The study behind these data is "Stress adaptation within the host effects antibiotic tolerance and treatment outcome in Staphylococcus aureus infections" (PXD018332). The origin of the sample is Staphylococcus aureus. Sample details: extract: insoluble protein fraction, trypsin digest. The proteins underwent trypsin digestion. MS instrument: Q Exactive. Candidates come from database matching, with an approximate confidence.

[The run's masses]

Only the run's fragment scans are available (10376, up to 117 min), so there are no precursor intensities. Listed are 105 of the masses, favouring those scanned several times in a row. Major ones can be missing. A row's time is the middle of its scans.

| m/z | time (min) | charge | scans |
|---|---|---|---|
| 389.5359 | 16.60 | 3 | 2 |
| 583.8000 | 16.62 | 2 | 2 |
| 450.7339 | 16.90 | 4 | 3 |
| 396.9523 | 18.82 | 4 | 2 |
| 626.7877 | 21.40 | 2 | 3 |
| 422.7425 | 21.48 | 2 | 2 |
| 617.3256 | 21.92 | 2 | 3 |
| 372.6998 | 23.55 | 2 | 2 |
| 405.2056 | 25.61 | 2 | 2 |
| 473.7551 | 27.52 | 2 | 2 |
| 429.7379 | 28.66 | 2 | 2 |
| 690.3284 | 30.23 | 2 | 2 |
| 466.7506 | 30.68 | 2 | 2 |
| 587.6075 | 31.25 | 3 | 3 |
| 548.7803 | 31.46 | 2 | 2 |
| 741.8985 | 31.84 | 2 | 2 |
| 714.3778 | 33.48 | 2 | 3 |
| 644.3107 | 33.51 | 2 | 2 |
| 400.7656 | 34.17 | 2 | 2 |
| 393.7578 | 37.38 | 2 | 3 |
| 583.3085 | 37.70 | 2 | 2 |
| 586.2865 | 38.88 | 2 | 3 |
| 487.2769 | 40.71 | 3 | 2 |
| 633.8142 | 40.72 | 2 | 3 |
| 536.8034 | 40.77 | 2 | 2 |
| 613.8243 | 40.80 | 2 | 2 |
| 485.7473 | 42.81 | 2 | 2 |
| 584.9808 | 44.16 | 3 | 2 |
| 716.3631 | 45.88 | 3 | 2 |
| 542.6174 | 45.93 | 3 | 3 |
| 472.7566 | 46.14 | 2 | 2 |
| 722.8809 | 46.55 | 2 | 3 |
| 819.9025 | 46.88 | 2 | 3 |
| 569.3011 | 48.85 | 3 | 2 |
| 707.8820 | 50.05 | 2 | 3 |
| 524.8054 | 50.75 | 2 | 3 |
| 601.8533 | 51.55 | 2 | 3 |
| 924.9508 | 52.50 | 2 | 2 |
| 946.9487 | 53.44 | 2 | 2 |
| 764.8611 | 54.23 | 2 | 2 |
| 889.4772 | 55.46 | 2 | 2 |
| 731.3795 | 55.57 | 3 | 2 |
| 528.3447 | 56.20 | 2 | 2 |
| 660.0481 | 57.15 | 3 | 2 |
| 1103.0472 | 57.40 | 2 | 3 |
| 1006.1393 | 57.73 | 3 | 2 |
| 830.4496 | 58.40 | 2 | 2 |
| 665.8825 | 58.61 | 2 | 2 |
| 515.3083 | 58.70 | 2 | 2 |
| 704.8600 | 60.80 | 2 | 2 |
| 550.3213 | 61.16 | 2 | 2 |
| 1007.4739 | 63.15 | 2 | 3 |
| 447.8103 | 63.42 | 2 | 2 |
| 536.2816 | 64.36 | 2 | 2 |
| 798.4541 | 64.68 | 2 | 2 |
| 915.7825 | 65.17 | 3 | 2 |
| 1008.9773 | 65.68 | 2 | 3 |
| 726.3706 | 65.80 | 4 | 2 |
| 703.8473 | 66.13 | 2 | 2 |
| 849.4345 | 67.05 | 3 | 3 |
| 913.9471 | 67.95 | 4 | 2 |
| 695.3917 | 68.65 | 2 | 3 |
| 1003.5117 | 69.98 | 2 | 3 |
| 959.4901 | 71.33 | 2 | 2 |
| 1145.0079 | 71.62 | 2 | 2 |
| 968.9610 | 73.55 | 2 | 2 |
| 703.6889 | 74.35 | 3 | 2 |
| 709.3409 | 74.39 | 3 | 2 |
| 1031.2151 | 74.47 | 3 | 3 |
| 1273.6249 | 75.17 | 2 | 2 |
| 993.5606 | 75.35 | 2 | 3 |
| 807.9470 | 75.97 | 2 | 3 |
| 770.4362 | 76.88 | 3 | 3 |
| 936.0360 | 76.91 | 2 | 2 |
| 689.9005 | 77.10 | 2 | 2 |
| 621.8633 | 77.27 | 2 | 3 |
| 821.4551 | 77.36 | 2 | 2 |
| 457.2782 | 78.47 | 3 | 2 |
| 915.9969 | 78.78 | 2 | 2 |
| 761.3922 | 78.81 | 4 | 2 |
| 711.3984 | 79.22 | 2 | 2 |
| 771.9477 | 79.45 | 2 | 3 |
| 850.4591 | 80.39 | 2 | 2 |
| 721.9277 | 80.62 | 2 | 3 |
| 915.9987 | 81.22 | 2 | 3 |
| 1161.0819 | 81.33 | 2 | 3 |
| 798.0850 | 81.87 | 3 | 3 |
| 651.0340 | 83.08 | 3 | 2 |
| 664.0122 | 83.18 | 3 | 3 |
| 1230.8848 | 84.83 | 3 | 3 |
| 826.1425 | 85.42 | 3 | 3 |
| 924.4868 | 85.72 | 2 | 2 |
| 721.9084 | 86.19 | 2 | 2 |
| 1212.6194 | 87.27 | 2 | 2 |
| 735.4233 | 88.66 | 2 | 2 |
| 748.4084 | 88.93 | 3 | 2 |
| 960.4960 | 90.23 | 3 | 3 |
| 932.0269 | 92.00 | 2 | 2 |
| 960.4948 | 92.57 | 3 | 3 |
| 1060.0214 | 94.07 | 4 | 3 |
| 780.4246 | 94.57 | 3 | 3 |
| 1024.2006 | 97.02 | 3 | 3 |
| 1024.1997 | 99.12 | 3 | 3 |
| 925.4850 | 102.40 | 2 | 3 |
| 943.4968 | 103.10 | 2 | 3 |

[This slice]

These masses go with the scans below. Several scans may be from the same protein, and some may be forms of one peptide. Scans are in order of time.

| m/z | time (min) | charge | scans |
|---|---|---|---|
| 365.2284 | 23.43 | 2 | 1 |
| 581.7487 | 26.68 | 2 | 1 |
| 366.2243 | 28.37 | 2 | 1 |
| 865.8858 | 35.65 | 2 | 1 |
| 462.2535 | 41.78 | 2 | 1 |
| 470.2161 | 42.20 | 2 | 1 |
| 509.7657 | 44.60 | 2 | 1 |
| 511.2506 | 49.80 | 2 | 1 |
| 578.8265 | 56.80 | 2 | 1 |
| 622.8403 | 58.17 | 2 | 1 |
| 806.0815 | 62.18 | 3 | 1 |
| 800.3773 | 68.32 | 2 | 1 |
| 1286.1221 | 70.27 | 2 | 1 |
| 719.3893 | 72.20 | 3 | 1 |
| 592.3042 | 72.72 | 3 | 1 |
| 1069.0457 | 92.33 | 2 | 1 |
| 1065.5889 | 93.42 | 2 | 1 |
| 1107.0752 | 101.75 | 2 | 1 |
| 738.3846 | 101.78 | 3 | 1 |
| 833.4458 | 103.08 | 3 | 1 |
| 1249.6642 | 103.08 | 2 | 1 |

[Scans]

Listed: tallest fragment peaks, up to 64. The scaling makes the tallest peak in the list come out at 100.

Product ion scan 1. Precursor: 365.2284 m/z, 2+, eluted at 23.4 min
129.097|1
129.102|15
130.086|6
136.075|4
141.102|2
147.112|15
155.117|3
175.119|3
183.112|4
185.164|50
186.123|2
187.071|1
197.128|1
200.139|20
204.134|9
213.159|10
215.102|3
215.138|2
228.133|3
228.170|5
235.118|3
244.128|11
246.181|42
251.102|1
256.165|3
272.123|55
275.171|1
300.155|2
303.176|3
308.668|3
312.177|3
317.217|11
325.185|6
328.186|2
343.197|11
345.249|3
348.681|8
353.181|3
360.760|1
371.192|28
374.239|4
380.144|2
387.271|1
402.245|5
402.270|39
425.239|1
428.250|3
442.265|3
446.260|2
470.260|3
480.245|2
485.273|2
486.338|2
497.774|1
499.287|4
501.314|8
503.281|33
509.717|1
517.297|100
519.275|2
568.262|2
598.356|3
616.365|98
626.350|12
Best hit: IVDGVVK (0.99)
Explained peaks:
147.112  y(1)
246.181  y(2)
345.249  y(3)
402.270  y(4)
517.297  y(5)
616.365  y(6)
213.159  b(2)
328.186  b(3)
129.102  y(1)-H2O
130.086  y(1)-NH3
228.170  y(2)-H2O
499.287  y(5)-H2O
598.356  y(6)-H2O
185.164  a(2)
215.102  int(VD)
256.165  int(GVV)
272.123  int(VDG)
371.192  int(VDGV)

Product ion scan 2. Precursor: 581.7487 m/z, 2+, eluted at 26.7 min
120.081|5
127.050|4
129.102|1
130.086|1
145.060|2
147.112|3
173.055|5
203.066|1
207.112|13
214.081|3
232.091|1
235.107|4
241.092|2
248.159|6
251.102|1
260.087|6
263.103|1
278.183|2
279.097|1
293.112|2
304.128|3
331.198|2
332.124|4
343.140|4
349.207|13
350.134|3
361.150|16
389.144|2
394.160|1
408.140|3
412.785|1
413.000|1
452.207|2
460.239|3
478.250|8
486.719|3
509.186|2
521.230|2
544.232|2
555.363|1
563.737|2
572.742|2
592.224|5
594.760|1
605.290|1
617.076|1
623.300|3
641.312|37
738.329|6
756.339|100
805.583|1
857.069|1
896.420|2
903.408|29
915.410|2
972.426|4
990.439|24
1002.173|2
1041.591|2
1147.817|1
Best hit: GDSFDYETTK (0.99)
Explained peaks:
147.112  y(1)
248.159  y(2)
349.207  y(3)
478.250  y(4)
641.312  y(5)
756.339  y(6)
903.408  y(7)
452.207  y(7)++
990.439  y(8)
173.055  b(2)
260.087  b(3)
129.102  y(1)-H2O
130.086  y(1)-NH3
331.198  y(3)-H2O
460.239  y(4)-H2O
623.300  y(5)-H2O
738.329  y(6)-H2O
972.426  y(8)-H2O
486.719  y(8)-H2O++
544.232  y(9)-H2O++
389.144  b(4)-H2O
145.060  a(2)
232.091  a(3)
572.742  precursor-H2O++
203.066  int(DS)
207.112  int(SF-CO)
235.107  int(SF)
251.102  int(DY-CO)
263.103  int(FD)
279.097  int(DY)
293.112  int(YE)
332.124  int(DSF-H2O)
350.134  int(DSF)
394.160  int(YET)
408.140  int(DYE)
509.186  int(DYET)
120.081  Imm-F

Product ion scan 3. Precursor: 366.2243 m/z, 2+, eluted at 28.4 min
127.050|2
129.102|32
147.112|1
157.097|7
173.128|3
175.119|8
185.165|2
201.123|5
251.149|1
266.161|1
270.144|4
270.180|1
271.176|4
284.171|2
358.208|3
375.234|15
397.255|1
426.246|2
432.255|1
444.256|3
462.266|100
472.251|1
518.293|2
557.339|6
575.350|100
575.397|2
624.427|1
Best hit: GVISSIR (0.98)
Explained peaks:
175.119  y(1)
375.234  y(3)
462.266  y(4)
575.350  y(5)
157.097  b(2)
270.180  b(3)
271.176  y(2)-NH3
358.208  y(3)-NH3
444.256  y(4)-H2O
129.102  a(2)
173.128  int(IS-CO)
201.123  int(IS)

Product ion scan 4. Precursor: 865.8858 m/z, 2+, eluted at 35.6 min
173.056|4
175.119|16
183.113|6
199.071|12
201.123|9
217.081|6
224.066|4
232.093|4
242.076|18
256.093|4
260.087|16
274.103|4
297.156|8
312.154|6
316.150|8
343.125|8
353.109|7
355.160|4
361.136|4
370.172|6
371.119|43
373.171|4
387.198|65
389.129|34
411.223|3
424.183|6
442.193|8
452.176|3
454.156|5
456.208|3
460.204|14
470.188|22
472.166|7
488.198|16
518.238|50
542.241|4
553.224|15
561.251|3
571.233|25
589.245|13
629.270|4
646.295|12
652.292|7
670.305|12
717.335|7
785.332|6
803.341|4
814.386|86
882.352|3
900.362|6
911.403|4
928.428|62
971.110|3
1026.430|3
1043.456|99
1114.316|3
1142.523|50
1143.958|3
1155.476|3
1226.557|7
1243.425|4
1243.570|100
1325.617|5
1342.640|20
Best hit: DGSEVTVDNPAQMPDR (0.99)
Explained peaks:
175.119  y(1)
387.198  y(3)
518.238  y(4)
646.295  y(5)
717.335  y(6)
814.386  y(7)
928.428  y(8)
1043.456  y(9)
1142.523  y(10)
1243.570  y(11)
1342.640  y(12)
173.056  b(2)
260.087  b(3)
389.129  b(4)
488.198  b(5)
589.245  b(6)
803.341  b(8)
370.172  y(3)-NH3
629.270  y(5)-NH3
911.403  y(8)-NH3
456.208  y(8)-NH3++
1026.430  y(9)-NH3
1325.617  y(12)-NH3
242.076  b(3)-H2O
371.119  b(4)-H2O
470.188  b(5)-H2O
571.233  b(6)-H2O
670.305  b(7)-H2O
785.332  b(8)-H2O
900.362  b(9)-NH3
232.093  a(3)
361.136  a(4)
460.204  a(5)
561.251  a(6)
183.113  int(VT-H2O)
199.071  int(SE-H2O)
201.123  int(VT)
217.081  int(SE)
256.093  int(GSE-H2O)
274.103  int(GSE)
297.156  int(PAQ)
316.150  int(SEV)
373.171  int(GSEV)

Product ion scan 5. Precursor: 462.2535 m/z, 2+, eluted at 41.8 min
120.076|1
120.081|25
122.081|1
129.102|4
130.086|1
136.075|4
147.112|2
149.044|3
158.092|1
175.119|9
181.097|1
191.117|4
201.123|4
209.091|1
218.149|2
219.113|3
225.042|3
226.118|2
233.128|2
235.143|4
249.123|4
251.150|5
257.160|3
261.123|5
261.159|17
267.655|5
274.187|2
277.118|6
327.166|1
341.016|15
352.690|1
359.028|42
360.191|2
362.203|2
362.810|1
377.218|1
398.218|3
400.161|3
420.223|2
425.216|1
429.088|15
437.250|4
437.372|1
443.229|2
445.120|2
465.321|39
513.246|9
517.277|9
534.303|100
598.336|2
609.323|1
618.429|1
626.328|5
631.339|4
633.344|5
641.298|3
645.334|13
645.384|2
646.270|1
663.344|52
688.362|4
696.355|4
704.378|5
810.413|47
Best hit: IFEPYVR (0.99)
Explained peaks:
175.119  y(1)
274.187  y(2)
437.250  y(3)
534.303  y(4)
267.655  y(4)++
663.344  y(5)
810.413  y(6)
261.159  b(2)
158.092  y(1)-NH3
257.160  y(2)-NH3
420.223  y(3)-NH3
517.277  y(4)-NH3
645.334  y(5)-H2O
362.203  a(3)
233.128  int(PY-CO)
249.123  int(FE-CO)
261.123  int(PY)
277.118  int(FE)
360.191  int(PYV)
120.081  Imm-F
136.075  Imm-Y

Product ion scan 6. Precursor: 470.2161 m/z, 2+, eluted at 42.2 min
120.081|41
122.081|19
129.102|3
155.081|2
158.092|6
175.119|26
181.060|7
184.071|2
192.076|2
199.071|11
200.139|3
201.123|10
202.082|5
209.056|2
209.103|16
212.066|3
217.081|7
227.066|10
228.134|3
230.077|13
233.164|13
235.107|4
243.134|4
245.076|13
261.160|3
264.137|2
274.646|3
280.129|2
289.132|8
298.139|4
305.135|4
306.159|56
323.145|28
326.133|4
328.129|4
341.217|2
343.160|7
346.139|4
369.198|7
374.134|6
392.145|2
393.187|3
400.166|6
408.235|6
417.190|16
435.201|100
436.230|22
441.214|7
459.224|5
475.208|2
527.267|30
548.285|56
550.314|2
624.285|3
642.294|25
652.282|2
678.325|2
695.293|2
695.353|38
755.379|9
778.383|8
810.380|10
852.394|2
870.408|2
Best hit: EDFIEMR (0.99)
Explained peaks:
175.119  y(1)
306.159  y(2)
435.201  y(3)
548.285  y(4)
274.646  y(4)++
695.353  y(5)
810.380  y(6)
245.076  b(2)
392.145  b(3)
158.092  y(1)-NH3
289.132  y(2)-NH3
417.190  y(3)-H2O
678.325  y(5)-NH3
227.066  b(2)-H2O
374.134  b(3)-H2O
217.081  a(2)
233.164  int(FI-CO)
243.134  int(IE)
261.160  int(FI)
120.081  Imm-F
Probable second peptide in the scan: AHNIINDINDIDGTGHR, charge 4, m/z 469.48; its peaks: b(2) 209.103, b(3) 323.145, y(3) 369.198, b(4) 436.230, y(5) 527.267, y(6) 642.294, y(7) 755.379, b(7) 778.383, y(8) 870.408

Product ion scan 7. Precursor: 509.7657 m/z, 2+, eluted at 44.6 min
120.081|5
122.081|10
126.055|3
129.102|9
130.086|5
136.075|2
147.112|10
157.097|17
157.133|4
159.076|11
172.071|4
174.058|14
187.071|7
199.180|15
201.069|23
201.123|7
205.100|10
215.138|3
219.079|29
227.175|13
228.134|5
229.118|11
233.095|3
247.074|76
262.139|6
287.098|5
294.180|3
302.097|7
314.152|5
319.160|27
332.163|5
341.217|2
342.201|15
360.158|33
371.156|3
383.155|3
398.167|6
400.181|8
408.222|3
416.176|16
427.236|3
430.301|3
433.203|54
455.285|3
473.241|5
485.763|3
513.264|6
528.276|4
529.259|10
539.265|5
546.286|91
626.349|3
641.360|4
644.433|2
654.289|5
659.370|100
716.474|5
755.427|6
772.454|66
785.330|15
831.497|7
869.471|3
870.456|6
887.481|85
Best hit: MDILLNGDK (0.99)
Explained peaks:
147.112  y(1)
262.139  y(2)
319.160  y(3)
433.203  y(4)
546.286  y(5)
659.370  y(6)
772.454  y(7)
887.481  y(8)
247.074  b(2)
360.158  b(3)
473.241  b(4)
129.102  y(1)-H2O
130.086  y(1)-NH3
416.176  y(4)-NH3
528.276  y(5)-H2O
529.259  y(5)-NH3
641.360  y(6)-H2O
755.427  y(7)-NH3
869.471  y(8)-H2O
870.456  y(8)-NH3
219.079  a(2)
332.163  a(3)
172.071  int(NG)
199.180  int(IL-CO)
201.123  int(DI-CO)
227.175  int(IL)
228.134  int(LN)
229.118  int(DI)
287.098  int(NGD)
341.217  int(LLN)
342.201  int(DIL)
400.181  int(LNGD)
455.285  int(DILL)

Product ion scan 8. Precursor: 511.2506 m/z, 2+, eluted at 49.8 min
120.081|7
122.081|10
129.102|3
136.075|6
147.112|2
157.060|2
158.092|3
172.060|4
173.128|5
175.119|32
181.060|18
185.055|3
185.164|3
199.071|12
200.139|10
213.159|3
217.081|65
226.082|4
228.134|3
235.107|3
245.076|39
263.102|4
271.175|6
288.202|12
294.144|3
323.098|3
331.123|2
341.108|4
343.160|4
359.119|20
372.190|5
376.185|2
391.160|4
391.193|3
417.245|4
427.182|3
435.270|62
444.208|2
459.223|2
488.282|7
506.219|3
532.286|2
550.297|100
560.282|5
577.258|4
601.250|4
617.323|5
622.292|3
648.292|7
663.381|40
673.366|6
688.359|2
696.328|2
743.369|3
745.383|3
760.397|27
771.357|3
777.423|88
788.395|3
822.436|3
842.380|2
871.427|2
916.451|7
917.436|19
Best hit: DENIDFLR (0.99)
Explained peaks:
175.119  y(1)
288.202  y(2)
435.270  y(3)
550.297  y(4)
663.381  y(5)
777.423  y(6)
245.076  b(2)
359.119  b(3)
158.092  y(1)-NH3
271.175  y(2)-NH3
532.286  y(4)-H2O
760.397  y(6)-NH3
341.108  b(3)-H2O
217.081  a(2)
331.123  a(3)
200.139  int(NI-CO)
228.134  int(NI)
235.107  int(DF-CO)
263.102  int(DF)
343.160  int(NID)
376.185  int(IDF)
120.081  Imm-F

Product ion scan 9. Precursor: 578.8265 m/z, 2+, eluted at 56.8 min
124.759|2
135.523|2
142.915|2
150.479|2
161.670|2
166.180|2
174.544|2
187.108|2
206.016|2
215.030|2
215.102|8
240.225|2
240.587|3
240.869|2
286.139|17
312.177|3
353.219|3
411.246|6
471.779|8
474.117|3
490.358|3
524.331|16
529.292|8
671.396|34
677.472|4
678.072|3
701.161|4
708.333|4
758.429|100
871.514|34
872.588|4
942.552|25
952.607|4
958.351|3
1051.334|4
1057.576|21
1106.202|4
Best hit: VDALSFIVHR (0.99)
Explained peaks:
312.177  y(2)
411.246  y(3)
524.331  y(4)
671.396  y(5)
758.429  y(6)
871.514  y(7)
942.552  y(8)
471.779  y(8)++
1057.576  y(9)
529.292  y(9)++
215.102  b(2)
286.139  b(3)
187.108  a(2)

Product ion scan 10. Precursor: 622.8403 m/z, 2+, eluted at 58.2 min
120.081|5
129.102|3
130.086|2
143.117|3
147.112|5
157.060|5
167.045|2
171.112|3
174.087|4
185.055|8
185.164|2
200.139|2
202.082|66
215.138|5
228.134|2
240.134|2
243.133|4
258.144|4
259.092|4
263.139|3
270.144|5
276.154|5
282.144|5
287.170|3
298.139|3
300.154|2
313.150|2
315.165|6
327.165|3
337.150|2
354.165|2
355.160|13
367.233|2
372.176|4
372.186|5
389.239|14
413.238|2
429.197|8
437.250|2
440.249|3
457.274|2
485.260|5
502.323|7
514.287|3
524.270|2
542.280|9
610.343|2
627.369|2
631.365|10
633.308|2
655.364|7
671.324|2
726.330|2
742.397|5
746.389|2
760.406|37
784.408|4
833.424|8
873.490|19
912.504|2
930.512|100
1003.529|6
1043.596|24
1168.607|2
Best hit: SNIGIEEILEK (0.99)
Explained peaks:
147.112  y(1)
276.154  y(2)
389.239  y(3)
502.323  y(4)
631.365  y(5)
760.406  y(6)
873.490  y(7)
437.250  y(7)++
930.512  y(8)
1043.596  y(9)
202.082  b(2)
315.165  b(3)
372.186  b(4)
129.102  y(1)-H2O
130.086  y(1)-NH3
258.144  y(2)-H2O
742.397  y(6)-H2O
912.504  y(8)-H2O
185.055  b(2)-NH3
298.139  b(3)-NH3
355.160  b(4)-NH3
726.330  b(7)-NH3
174.087  a(2)
287.170  a(3)
143.117  int(IG-CO)
171.112  int(IG)
200.139  int(NI-CO)
228.134  int(NI)
259.092  int(EE)
354.165  int(IEE-H2O)
372.176  int(IEE)
429.197  int(GIEE)
485.260  int(IEEI)
Probable second peptide in the scan: EIGISLLEEDK, charge 2, m/z 623.33; its peaks: b(2) 243.133, b(3) 300.154, b(4) 413.238, y(5) 633.308, y(6) 746.389, y(7) 833.424, y(9) 1003.529

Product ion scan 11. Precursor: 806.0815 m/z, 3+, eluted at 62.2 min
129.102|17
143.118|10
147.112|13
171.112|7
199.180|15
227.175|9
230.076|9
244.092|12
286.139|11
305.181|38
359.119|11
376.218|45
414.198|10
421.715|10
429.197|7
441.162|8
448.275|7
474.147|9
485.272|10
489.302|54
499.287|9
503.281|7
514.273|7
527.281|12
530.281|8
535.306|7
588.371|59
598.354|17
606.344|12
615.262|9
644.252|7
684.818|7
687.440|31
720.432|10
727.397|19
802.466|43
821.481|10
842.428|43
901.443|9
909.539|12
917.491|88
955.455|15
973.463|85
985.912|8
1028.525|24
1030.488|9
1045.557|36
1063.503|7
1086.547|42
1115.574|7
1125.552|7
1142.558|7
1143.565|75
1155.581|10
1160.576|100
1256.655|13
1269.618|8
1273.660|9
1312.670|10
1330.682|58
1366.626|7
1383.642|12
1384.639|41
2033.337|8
Best hit: VKQEIEDMIGLDQDDVVLASAK (0.99)
Explained peaks:
147.112  y(1)
305.181  y(3)
376.218  y(4)
489.302  y(5)
588.371  y(6)
687.440  y(7)
802.466  y(8)
917.491  y(9)
1045.557  y(10)
1160.576  y(11)
1273.660  y(12)
1330.682  y(13)
485.272  b(4)
598.354  b(5)
727.397  b(6)
842.428  b(7)
421.715  b(7)++
973.463  b(8)
1086.547  b(9)
1143.565  b(10)
1256.655  b(11)
129.102  y(1)-H2O
1028.525  y(10)-NH3
514.273  y(10)-H2O++
1142.558  y(11)-H2O
1312.670  y(13)-H2O
955.455  b(8)-H2O
1125.552  b(10)-H2O
1115.574  a(10)
143.118  int(IG-CO)
171.112  int(IG)
244.092  int(DQ)
286.139  int(GLD)
359.119  int(DQD)
414.198  int(GLDQ)
429.197  int(DDVV)
474.147  int(DQDD)
499.287  int(KQEI)

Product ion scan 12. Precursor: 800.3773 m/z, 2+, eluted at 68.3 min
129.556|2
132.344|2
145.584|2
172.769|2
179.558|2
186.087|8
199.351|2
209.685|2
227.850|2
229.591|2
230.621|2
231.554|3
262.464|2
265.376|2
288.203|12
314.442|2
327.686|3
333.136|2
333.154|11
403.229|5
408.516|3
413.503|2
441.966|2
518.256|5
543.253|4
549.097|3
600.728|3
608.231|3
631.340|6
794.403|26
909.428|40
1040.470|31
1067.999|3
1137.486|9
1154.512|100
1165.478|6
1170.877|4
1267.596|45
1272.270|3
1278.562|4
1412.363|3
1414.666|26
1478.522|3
Best hit: GQFINMDYLDDIR (0.99)
Explained peaks:
288.203  y(2)
403.229  y(3)
518.256  y(4)
631.340  y(5)
794.403  y(6)
909.428  y(7)
1040.470  y(8)
1154.512  y(9)
1267.596  y(10)
1414.666  y(11)
186.087  b(2)
333.154  b(3)
1137.486  y(9)-NH3
543.253  b(5)-NH3

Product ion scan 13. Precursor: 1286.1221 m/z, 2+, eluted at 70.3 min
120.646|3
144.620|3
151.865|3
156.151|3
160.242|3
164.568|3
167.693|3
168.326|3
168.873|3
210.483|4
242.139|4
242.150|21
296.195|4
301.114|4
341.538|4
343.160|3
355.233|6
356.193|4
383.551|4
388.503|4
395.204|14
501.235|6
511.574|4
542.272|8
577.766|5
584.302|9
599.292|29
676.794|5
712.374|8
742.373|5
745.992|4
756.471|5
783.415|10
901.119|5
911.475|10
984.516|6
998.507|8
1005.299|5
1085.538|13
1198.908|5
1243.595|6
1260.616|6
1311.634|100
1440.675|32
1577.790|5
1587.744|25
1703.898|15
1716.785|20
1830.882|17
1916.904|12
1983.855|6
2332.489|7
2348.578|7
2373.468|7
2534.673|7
Best hit: LQLNDASLEFEPESSQALGFGYR (0.99)
Explained peaks:
395.204  y(3)
542.272  y(4)
599.292  y(5)
712.374  y(6)
783.415  y(7)
911.475  y(8)
998.507  y(9)
1085.538  y(10)
1311.634  y(12)
1440.675  y(13)
1587.744  y(14)
1716.785  y(15)
1916.904  y(17)
242.150  b(2)
355.233  b(3)
584.302  b(5)
742.373  b(7)
1260.616  b(11)
1243.595  b(11)-NH3
301.114  int(NDA)
343.160  int(LND)
356.193  int(QLN)

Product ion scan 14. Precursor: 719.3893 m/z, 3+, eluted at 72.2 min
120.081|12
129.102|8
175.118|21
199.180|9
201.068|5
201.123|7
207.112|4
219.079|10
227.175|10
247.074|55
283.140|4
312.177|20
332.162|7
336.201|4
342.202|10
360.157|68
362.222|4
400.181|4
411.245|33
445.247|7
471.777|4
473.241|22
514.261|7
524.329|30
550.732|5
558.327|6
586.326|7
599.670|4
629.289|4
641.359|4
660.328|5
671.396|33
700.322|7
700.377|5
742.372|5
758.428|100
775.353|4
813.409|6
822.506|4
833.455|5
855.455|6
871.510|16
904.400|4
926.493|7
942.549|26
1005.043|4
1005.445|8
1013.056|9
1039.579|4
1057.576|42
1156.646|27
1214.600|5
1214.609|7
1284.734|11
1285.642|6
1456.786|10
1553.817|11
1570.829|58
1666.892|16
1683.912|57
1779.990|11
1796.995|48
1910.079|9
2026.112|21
Against scan 9, this peptide measures about 999.51 Da heavier. Recurring here: that scan's y(3), y(4), y(5), y(6), y(7), y(8), y(8)++ and y(9). Shifted by that mass: scan 9's b(2) to 1214.609 (b(11) here), b(3) to 1285.642 (b(12) here).
Best hit: MDILLNGDKVDALSFIVHR (0.99)
Explained peaks:
175.118  y(1)
312.177  y(2)
411.245  y(3)
524.329  y(4)
671.396  y(5)
336.201  y(5)++
758.428  y(6)
871.510  y(7)
942.549  y(8)
471.777  y(8)++
1057.576  y(9)
1156.646  y(10)
1284.734  y(11)
1456.786  y(13)
1570.829  y(14)
1683.912  y(15)
1796.995  y(16)
599.670  y(16)+++
1910.079  y(17)
1013.056  y(18)++
247.074  b(2)
360.157  b(3)
473.241  b(4)
586.326  b(5)
1214.609  b(11)
1285.642  b(12)
1666.892  y(15)-NH3
833.455  y(15)-H2O++
219.079  a(2)
332.162  a(3)
445.247  a(4)
558.327  a(5)
199.180  int(IL-CO)
201.123  int(LS)
227.175  int(IL)
342.202  int(DIL)
400.181  int(LNGD)
120.081  Imm-F

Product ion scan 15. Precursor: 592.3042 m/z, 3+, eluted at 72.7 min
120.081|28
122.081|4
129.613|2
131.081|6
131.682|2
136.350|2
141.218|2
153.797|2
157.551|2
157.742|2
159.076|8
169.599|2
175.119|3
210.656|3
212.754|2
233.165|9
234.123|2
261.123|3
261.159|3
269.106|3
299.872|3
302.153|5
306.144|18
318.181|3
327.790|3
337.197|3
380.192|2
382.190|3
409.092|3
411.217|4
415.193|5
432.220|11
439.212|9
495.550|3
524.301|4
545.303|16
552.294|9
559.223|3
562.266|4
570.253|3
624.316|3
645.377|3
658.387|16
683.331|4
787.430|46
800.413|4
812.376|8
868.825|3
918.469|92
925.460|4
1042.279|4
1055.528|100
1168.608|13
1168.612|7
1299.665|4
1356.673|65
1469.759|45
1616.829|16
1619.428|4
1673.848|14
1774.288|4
Best hit: TGFLGMLHMEIIQER (0.99)
Explained peaks:
175.119  y(1)
432.220  y(3)
545.303  y(4)
658.387  y(5)
787.430  y(6)
918.469  y(7)
1055.528  y(8)
1168.612  y(9)
1356.673  y(11)
1469.759  y(12)
1616.829  y(13)
1673.848  y(14)
159.076  b(2)
306.144  b(3)
415.193  y(3)-NH3
131.081  a(2)
233.165  int(FL-CO)
261.159  int(FL)
269.106  int(HM)
302.153  int(LGM)
318.181  int(GFL)
382.190  int(MLH)
439.212  int(GMLH)
120.081  Imm-F

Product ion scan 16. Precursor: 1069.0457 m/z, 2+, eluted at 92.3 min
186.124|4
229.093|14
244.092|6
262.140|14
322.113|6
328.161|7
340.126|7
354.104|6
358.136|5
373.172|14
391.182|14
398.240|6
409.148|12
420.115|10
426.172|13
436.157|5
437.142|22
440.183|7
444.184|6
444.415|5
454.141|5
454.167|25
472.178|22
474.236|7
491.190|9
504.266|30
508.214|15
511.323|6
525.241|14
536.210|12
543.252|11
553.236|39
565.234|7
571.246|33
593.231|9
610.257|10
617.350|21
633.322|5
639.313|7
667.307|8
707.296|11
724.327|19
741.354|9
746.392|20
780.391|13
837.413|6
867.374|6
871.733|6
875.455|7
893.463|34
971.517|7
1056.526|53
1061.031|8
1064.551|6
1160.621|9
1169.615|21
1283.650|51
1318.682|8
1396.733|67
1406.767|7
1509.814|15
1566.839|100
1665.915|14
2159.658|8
Best hit: ENNNVGIINIYFEILEDK (0.99)
Explained peaks:
262.140  y(2)
391.182  y(3)
504.266  y(4)
617.350  y(5)
746.392  y(6)
893.463  y(7)
1056.526  y(8)
1169.615  y(9)
1283.650  y(10)
1396.733  y(11)
1509.814  y(12)
1566.839  y(13)
1665.915  y(14)
244.092  b(2)
358.136  b(3)
472.178  b(4)
571.246  b(5)
741.354  b(7)
373.172  y(3)-H2O
875.455  y(7)-H2O
633.322  y(10)-H2O++
340.126  b(3)-H2O
454.167  b(4)-H2O
553.236  b(5)-H2O
610.257  b(6)-H2O
724.327  b(7)-NH3
837.413  b(8)-NH3
444.184  a(4)
543.252  a(5)
229.093  int(NN)
328.161  int(NNV)
398.240  int(GIIN)
440.183  int(YFE)

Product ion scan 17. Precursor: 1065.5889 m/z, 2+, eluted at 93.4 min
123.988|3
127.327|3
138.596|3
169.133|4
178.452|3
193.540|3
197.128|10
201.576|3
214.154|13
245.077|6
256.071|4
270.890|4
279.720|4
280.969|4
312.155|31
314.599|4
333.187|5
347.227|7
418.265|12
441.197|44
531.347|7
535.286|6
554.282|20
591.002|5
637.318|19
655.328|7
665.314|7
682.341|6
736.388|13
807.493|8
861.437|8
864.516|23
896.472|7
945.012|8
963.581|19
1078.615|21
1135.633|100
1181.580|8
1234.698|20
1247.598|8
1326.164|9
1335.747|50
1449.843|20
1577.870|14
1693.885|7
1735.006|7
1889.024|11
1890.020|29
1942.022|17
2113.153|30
Best hit: QLPVDELTVGDVGYIIASIK (0.99)
Explained peaks:
347.227  y(3)
418.265  y(4)
531.347  y(5)
807.493  y(7)
864.516  y(8)
963.581  y(9)
1078.615  y(10)
1135.633  y(11)
1234.698  y(12)
1335.747  y(13)
1577.870  y(15)
1889.024  y(18)
945.012  y(18)++
682.341  b(6)
896.472  b(8)
535.286  b(5)-H2O
665.314  b(6)-NH3
214.154  a(2)
169.133  int(PV-CO)
197.128  int(PV)
245.077  int(DE)
312.155  int(PVD)
441.197  int(PVDE)
554.282  int(PVDEL)
655.328  int(PVDELT)

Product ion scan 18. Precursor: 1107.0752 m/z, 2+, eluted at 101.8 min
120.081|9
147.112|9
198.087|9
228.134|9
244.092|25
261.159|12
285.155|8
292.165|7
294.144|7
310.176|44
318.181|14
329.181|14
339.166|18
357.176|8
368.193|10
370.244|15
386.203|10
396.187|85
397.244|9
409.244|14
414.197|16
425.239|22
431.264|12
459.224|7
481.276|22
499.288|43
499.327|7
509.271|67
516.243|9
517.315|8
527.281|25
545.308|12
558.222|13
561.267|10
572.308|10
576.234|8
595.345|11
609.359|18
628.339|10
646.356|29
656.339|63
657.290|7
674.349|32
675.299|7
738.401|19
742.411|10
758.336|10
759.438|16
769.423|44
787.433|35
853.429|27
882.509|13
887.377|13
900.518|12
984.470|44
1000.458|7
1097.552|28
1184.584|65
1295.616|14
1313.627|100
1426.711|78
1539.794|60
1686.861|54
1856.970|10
Best hit: EGGLGLFLIESLMDEVTVYK (0.99)
Explained peaks:
147.112  y(1)
310.176  y(2)
409.244  y(3)
609.359  y(5)
738.401  y(6)
853.429  y(7)
984.470  y(8)
1097.552  y(9)
1184.584  y(10)
1313.627  y(11)
1426.711  y(12)
1539.794  y(13)
1686.861  y(14)
1856.970  y(16)
244.092  b(3)
357.176  b(4)
414.197  b(5)
527.281  b(6)
674.349  b(7)
787.433  b(8)
900.518  b(9)
292.165  y(2)-H2O
1295.616  y(11)-H2O
339.166  b(4)-H2O
396.187  b(5)-H2O
509.271  b(6)-H2O
656.339  b(7)-H2O
769.423  b(8)-H2O
882.509  b(9)-H2O
329.181  a(4)
386.203  a(5)
499.288  a(6)
646.356  a(7)
759.438  a(8)
228.134  int(GGL)
261.159  int(LF)
285.155  int(GGLG)
318.181  int(GLF)
431.264  int(LGLF)
120.081  Imm-F

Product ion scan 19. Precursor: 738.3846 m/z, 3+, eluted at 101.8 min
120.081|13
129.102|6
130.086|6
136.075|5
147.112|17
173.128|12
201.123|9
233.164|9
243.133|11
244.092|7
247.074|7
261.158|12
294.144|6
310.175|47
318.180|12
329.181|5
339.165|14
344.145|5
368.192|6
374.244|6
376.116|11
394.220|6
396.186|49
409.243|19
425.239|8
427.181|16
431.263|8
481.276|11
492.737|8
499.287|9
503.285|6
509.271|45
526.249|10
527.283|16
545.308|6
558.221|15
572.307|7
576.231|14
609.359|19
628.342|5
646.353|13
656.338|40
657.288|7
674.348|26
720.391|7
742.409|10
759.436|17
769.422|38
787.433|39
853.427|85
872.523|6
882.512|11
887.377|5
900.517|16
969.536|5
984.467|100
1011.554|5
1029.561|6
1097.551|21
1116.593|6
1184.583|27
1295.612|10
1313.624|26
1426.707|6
The same neutral mass as scan 18, at another charge and at about the same time. Shared peaks include that scan's y(3), y(5), y(7), y(8), y(9), y(10), y(11) and y(12).
Best hit: EGGLGLFLIESLMDEVTVYK (0.99)
Explained peaks:
147.112  y(1)
310.175  y(2)
409.243  y(3)
609.359  y(5)
853.427  y(7)
984.467  y(8)
492.737  y(8)++
1097.551  y(9)
1184.583  y(10)
1313.624  y(11)
1426.707  y(12)
244.092  b(3)
527.283  b(6)
674.348  b(7)
787.433  b(8)
900.517  b(9)
1029.561  b(10)
1116.593  b(11)
129.102  y(1)-H2O
130.086  y(1)-NH3
720.391  y(6)-H2O
1295.612  y(11)-H2O
339.165  b(4)-H2O
396.186  b(5)-H2O
509.271  b(6)-H2O
656.338  b(7)-H2O
769.422  b(8)-H2O
882.512  b(9)-H2O
1011.554  b(10)-H2O
499.287  a(6)
646.353  a(7)
759.436  a(8)
872.523  a(9)
173.128  int(SL-CO)
201.123  int(SL)
233.164  int(LF-CO)
243.133  int(IE)
247.074  int(MD)
261.158  int(LF)
318.180  int(GLF)
344.145  int(DEV)
374.244  int(LFL)
376.116  int(MDE)
431.263  int(LGLF)
503.285  int(FLIE)
120.081  Imm-F
136.075  Imm-Y

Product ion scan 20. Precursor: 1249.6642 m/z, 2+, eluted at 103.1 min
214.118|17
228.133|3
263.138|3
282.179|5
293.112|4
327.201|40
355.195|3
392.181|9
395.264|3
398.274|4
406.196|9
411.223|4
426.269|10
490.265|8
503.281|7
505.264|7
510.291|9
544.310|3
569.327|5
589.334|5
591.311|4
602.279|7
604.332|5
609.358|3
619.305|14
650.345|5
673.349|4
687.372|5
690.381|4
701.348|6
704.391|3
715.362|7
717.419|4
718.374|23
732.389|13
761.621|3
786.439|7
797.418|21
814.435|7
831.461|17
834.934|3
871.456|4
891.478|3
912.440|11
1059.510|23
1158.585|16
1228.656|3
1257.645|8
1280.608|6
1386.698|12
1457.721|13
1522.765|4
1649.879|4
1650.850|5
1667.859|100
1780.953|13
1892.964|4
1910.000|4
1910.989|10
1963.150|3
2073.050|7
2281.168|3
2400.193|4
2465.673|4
Best hit: VNIVYELPLAEVVFDFFDQLK (0.99)
Explained peaks:
503.281  y(4)
650.345  y(5)
797.418  y(6)
912.440  y(7)
1059.510  y(8)
1158.585  y(9)
1257.645  y(10)
1386.698  y(11)
1457.721  y(12)
1667.859  y(14)
1780.953  y(15)
1910.000  y(16)
2073.050  y(17)
214.118  b(2)
327.201  b(3)
426.269  b(4)
589.334  b(5)
718.374  b(6)
831.461  b(7)
1650.850  y(14)-NH3
1892.964  y(16)-NH3
701.348  b(6)-NH3
814.435  b(7)-NH3
398.274  a(4)
690.381  a(6)
228.133  int(NI)
263.138  int(VY)
282.179  int(PLA)
293.112  int(YE)
392.181  int(VYE)
395.264  int(LPLA)
406.196  int(YEL)
411.223  int(PLAE)
490.265  int(NIVY)
505.264  int(IVYE)
510.291  int(PLAEV)
609.358  int(PLAEVV)

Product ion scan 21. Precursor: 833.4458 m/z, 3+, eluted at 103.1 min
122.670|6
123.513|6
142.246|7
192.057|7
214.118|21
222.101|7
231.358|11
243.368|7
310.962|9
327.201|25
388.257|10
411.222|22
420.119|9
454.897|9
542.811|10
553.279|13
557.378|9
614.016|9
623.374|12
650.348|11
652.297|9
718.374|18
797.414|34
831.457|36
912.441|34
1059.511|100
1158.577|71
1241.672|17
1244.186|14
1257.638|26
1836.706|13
Same neutral mass as scan 20, at another charge and at about the same time. Shared peaks include that scan's b(6), b(7), y(5), y(6), y(7), y(8), y(9) and y(10).
Best hit: VNIVYELPLAEVVFDFFDQLK (0.99)
Explained peaks:
388.257  y(3)
650.348  y(5)
797.414  y(6)
912.441  y(7)
1059.511  y(8)
1158.577  y(9)
1257.638  y(10)
214.118  b(2)
327.201  b(3)
718.374  b(6)
831.457  b(7)
1241.672  b(11)
411.222  int(PLAE)

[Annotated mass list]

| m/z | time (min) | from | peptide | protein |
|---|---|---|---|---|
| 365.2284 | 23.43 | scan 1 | IVDGVVK | lepA |
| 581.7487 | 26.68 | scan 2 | GDSFDYETTK | rsbW |
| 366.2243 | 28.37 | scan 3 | GVISSIR | lepA |
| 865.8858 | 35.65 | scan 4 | DGSEVTVDNPAQMPDR | lepA |
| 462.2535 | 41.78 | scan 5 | IFEPYVR | lepA |
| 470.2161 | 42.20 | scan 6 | EDFIEMR | rsbW |
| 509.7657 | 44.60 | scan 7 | MDILLNGDK | lepA |
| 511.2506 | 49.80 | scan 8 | DENIDFLR | rsbW |
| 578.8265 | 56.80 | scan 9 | VDALSFIVHR | lepA |
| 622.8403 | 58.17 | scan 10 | SNIGIEEILEK | lepA |
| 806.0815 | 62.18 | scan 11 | VKQEIEDMIGLDQDDVVLASAK | lepA |
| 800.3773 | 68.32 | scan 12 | GQFINMDYLDDIR | lepA |
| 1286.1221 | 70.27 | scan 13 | LQLNDASLEFEPESSQALGFGYR | lepA |
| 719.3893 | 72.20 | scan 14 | MDILLNGDKVDALSFIVHR | lepA |
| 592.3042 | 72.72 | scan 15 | TGFLGMLHMEIIQER | lepA |
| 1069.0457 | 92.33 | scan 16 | ENNNVGIINIYFEILEDK | rsbW |
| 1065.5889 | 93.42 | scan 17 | QLPVDELTVGDVGYIIASIK | lepA |
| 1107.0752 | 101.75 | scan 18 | EGGLGLFLIESLMDEVTVYK | rsbW |
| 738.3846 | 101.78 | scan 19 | EGGLGLFLIESLMDEVTVYK | rsbW |
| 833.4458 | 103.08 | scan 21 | VNIVYELPLAEVVFDFFDQLK | lepA |
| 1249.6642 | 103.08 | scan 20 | VNIVYELPLAEVVFDFFDQLK | lepA |

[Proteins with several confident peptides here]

- Scans 1, 3, 4, 5, 7, 9, 10, 11, 12, 13, 14, 15, 17, 20 and 21: 14 peptides of Elongation factor 4 (lepA, P65271). These scans cover residues 152-184, 214-227, 253-272, 326-363, 387-402, 408-414, 436-469 and 493-511 of its 607 residues.
- Scans 2, 6, 8, 16, 18 and 19: 5 peptides of Serine-protein kinase RsbW (rsbW, P0C1V2). These scans cover residues 5-11, 61-78, 87-96 and 105-132 of its 159 residues.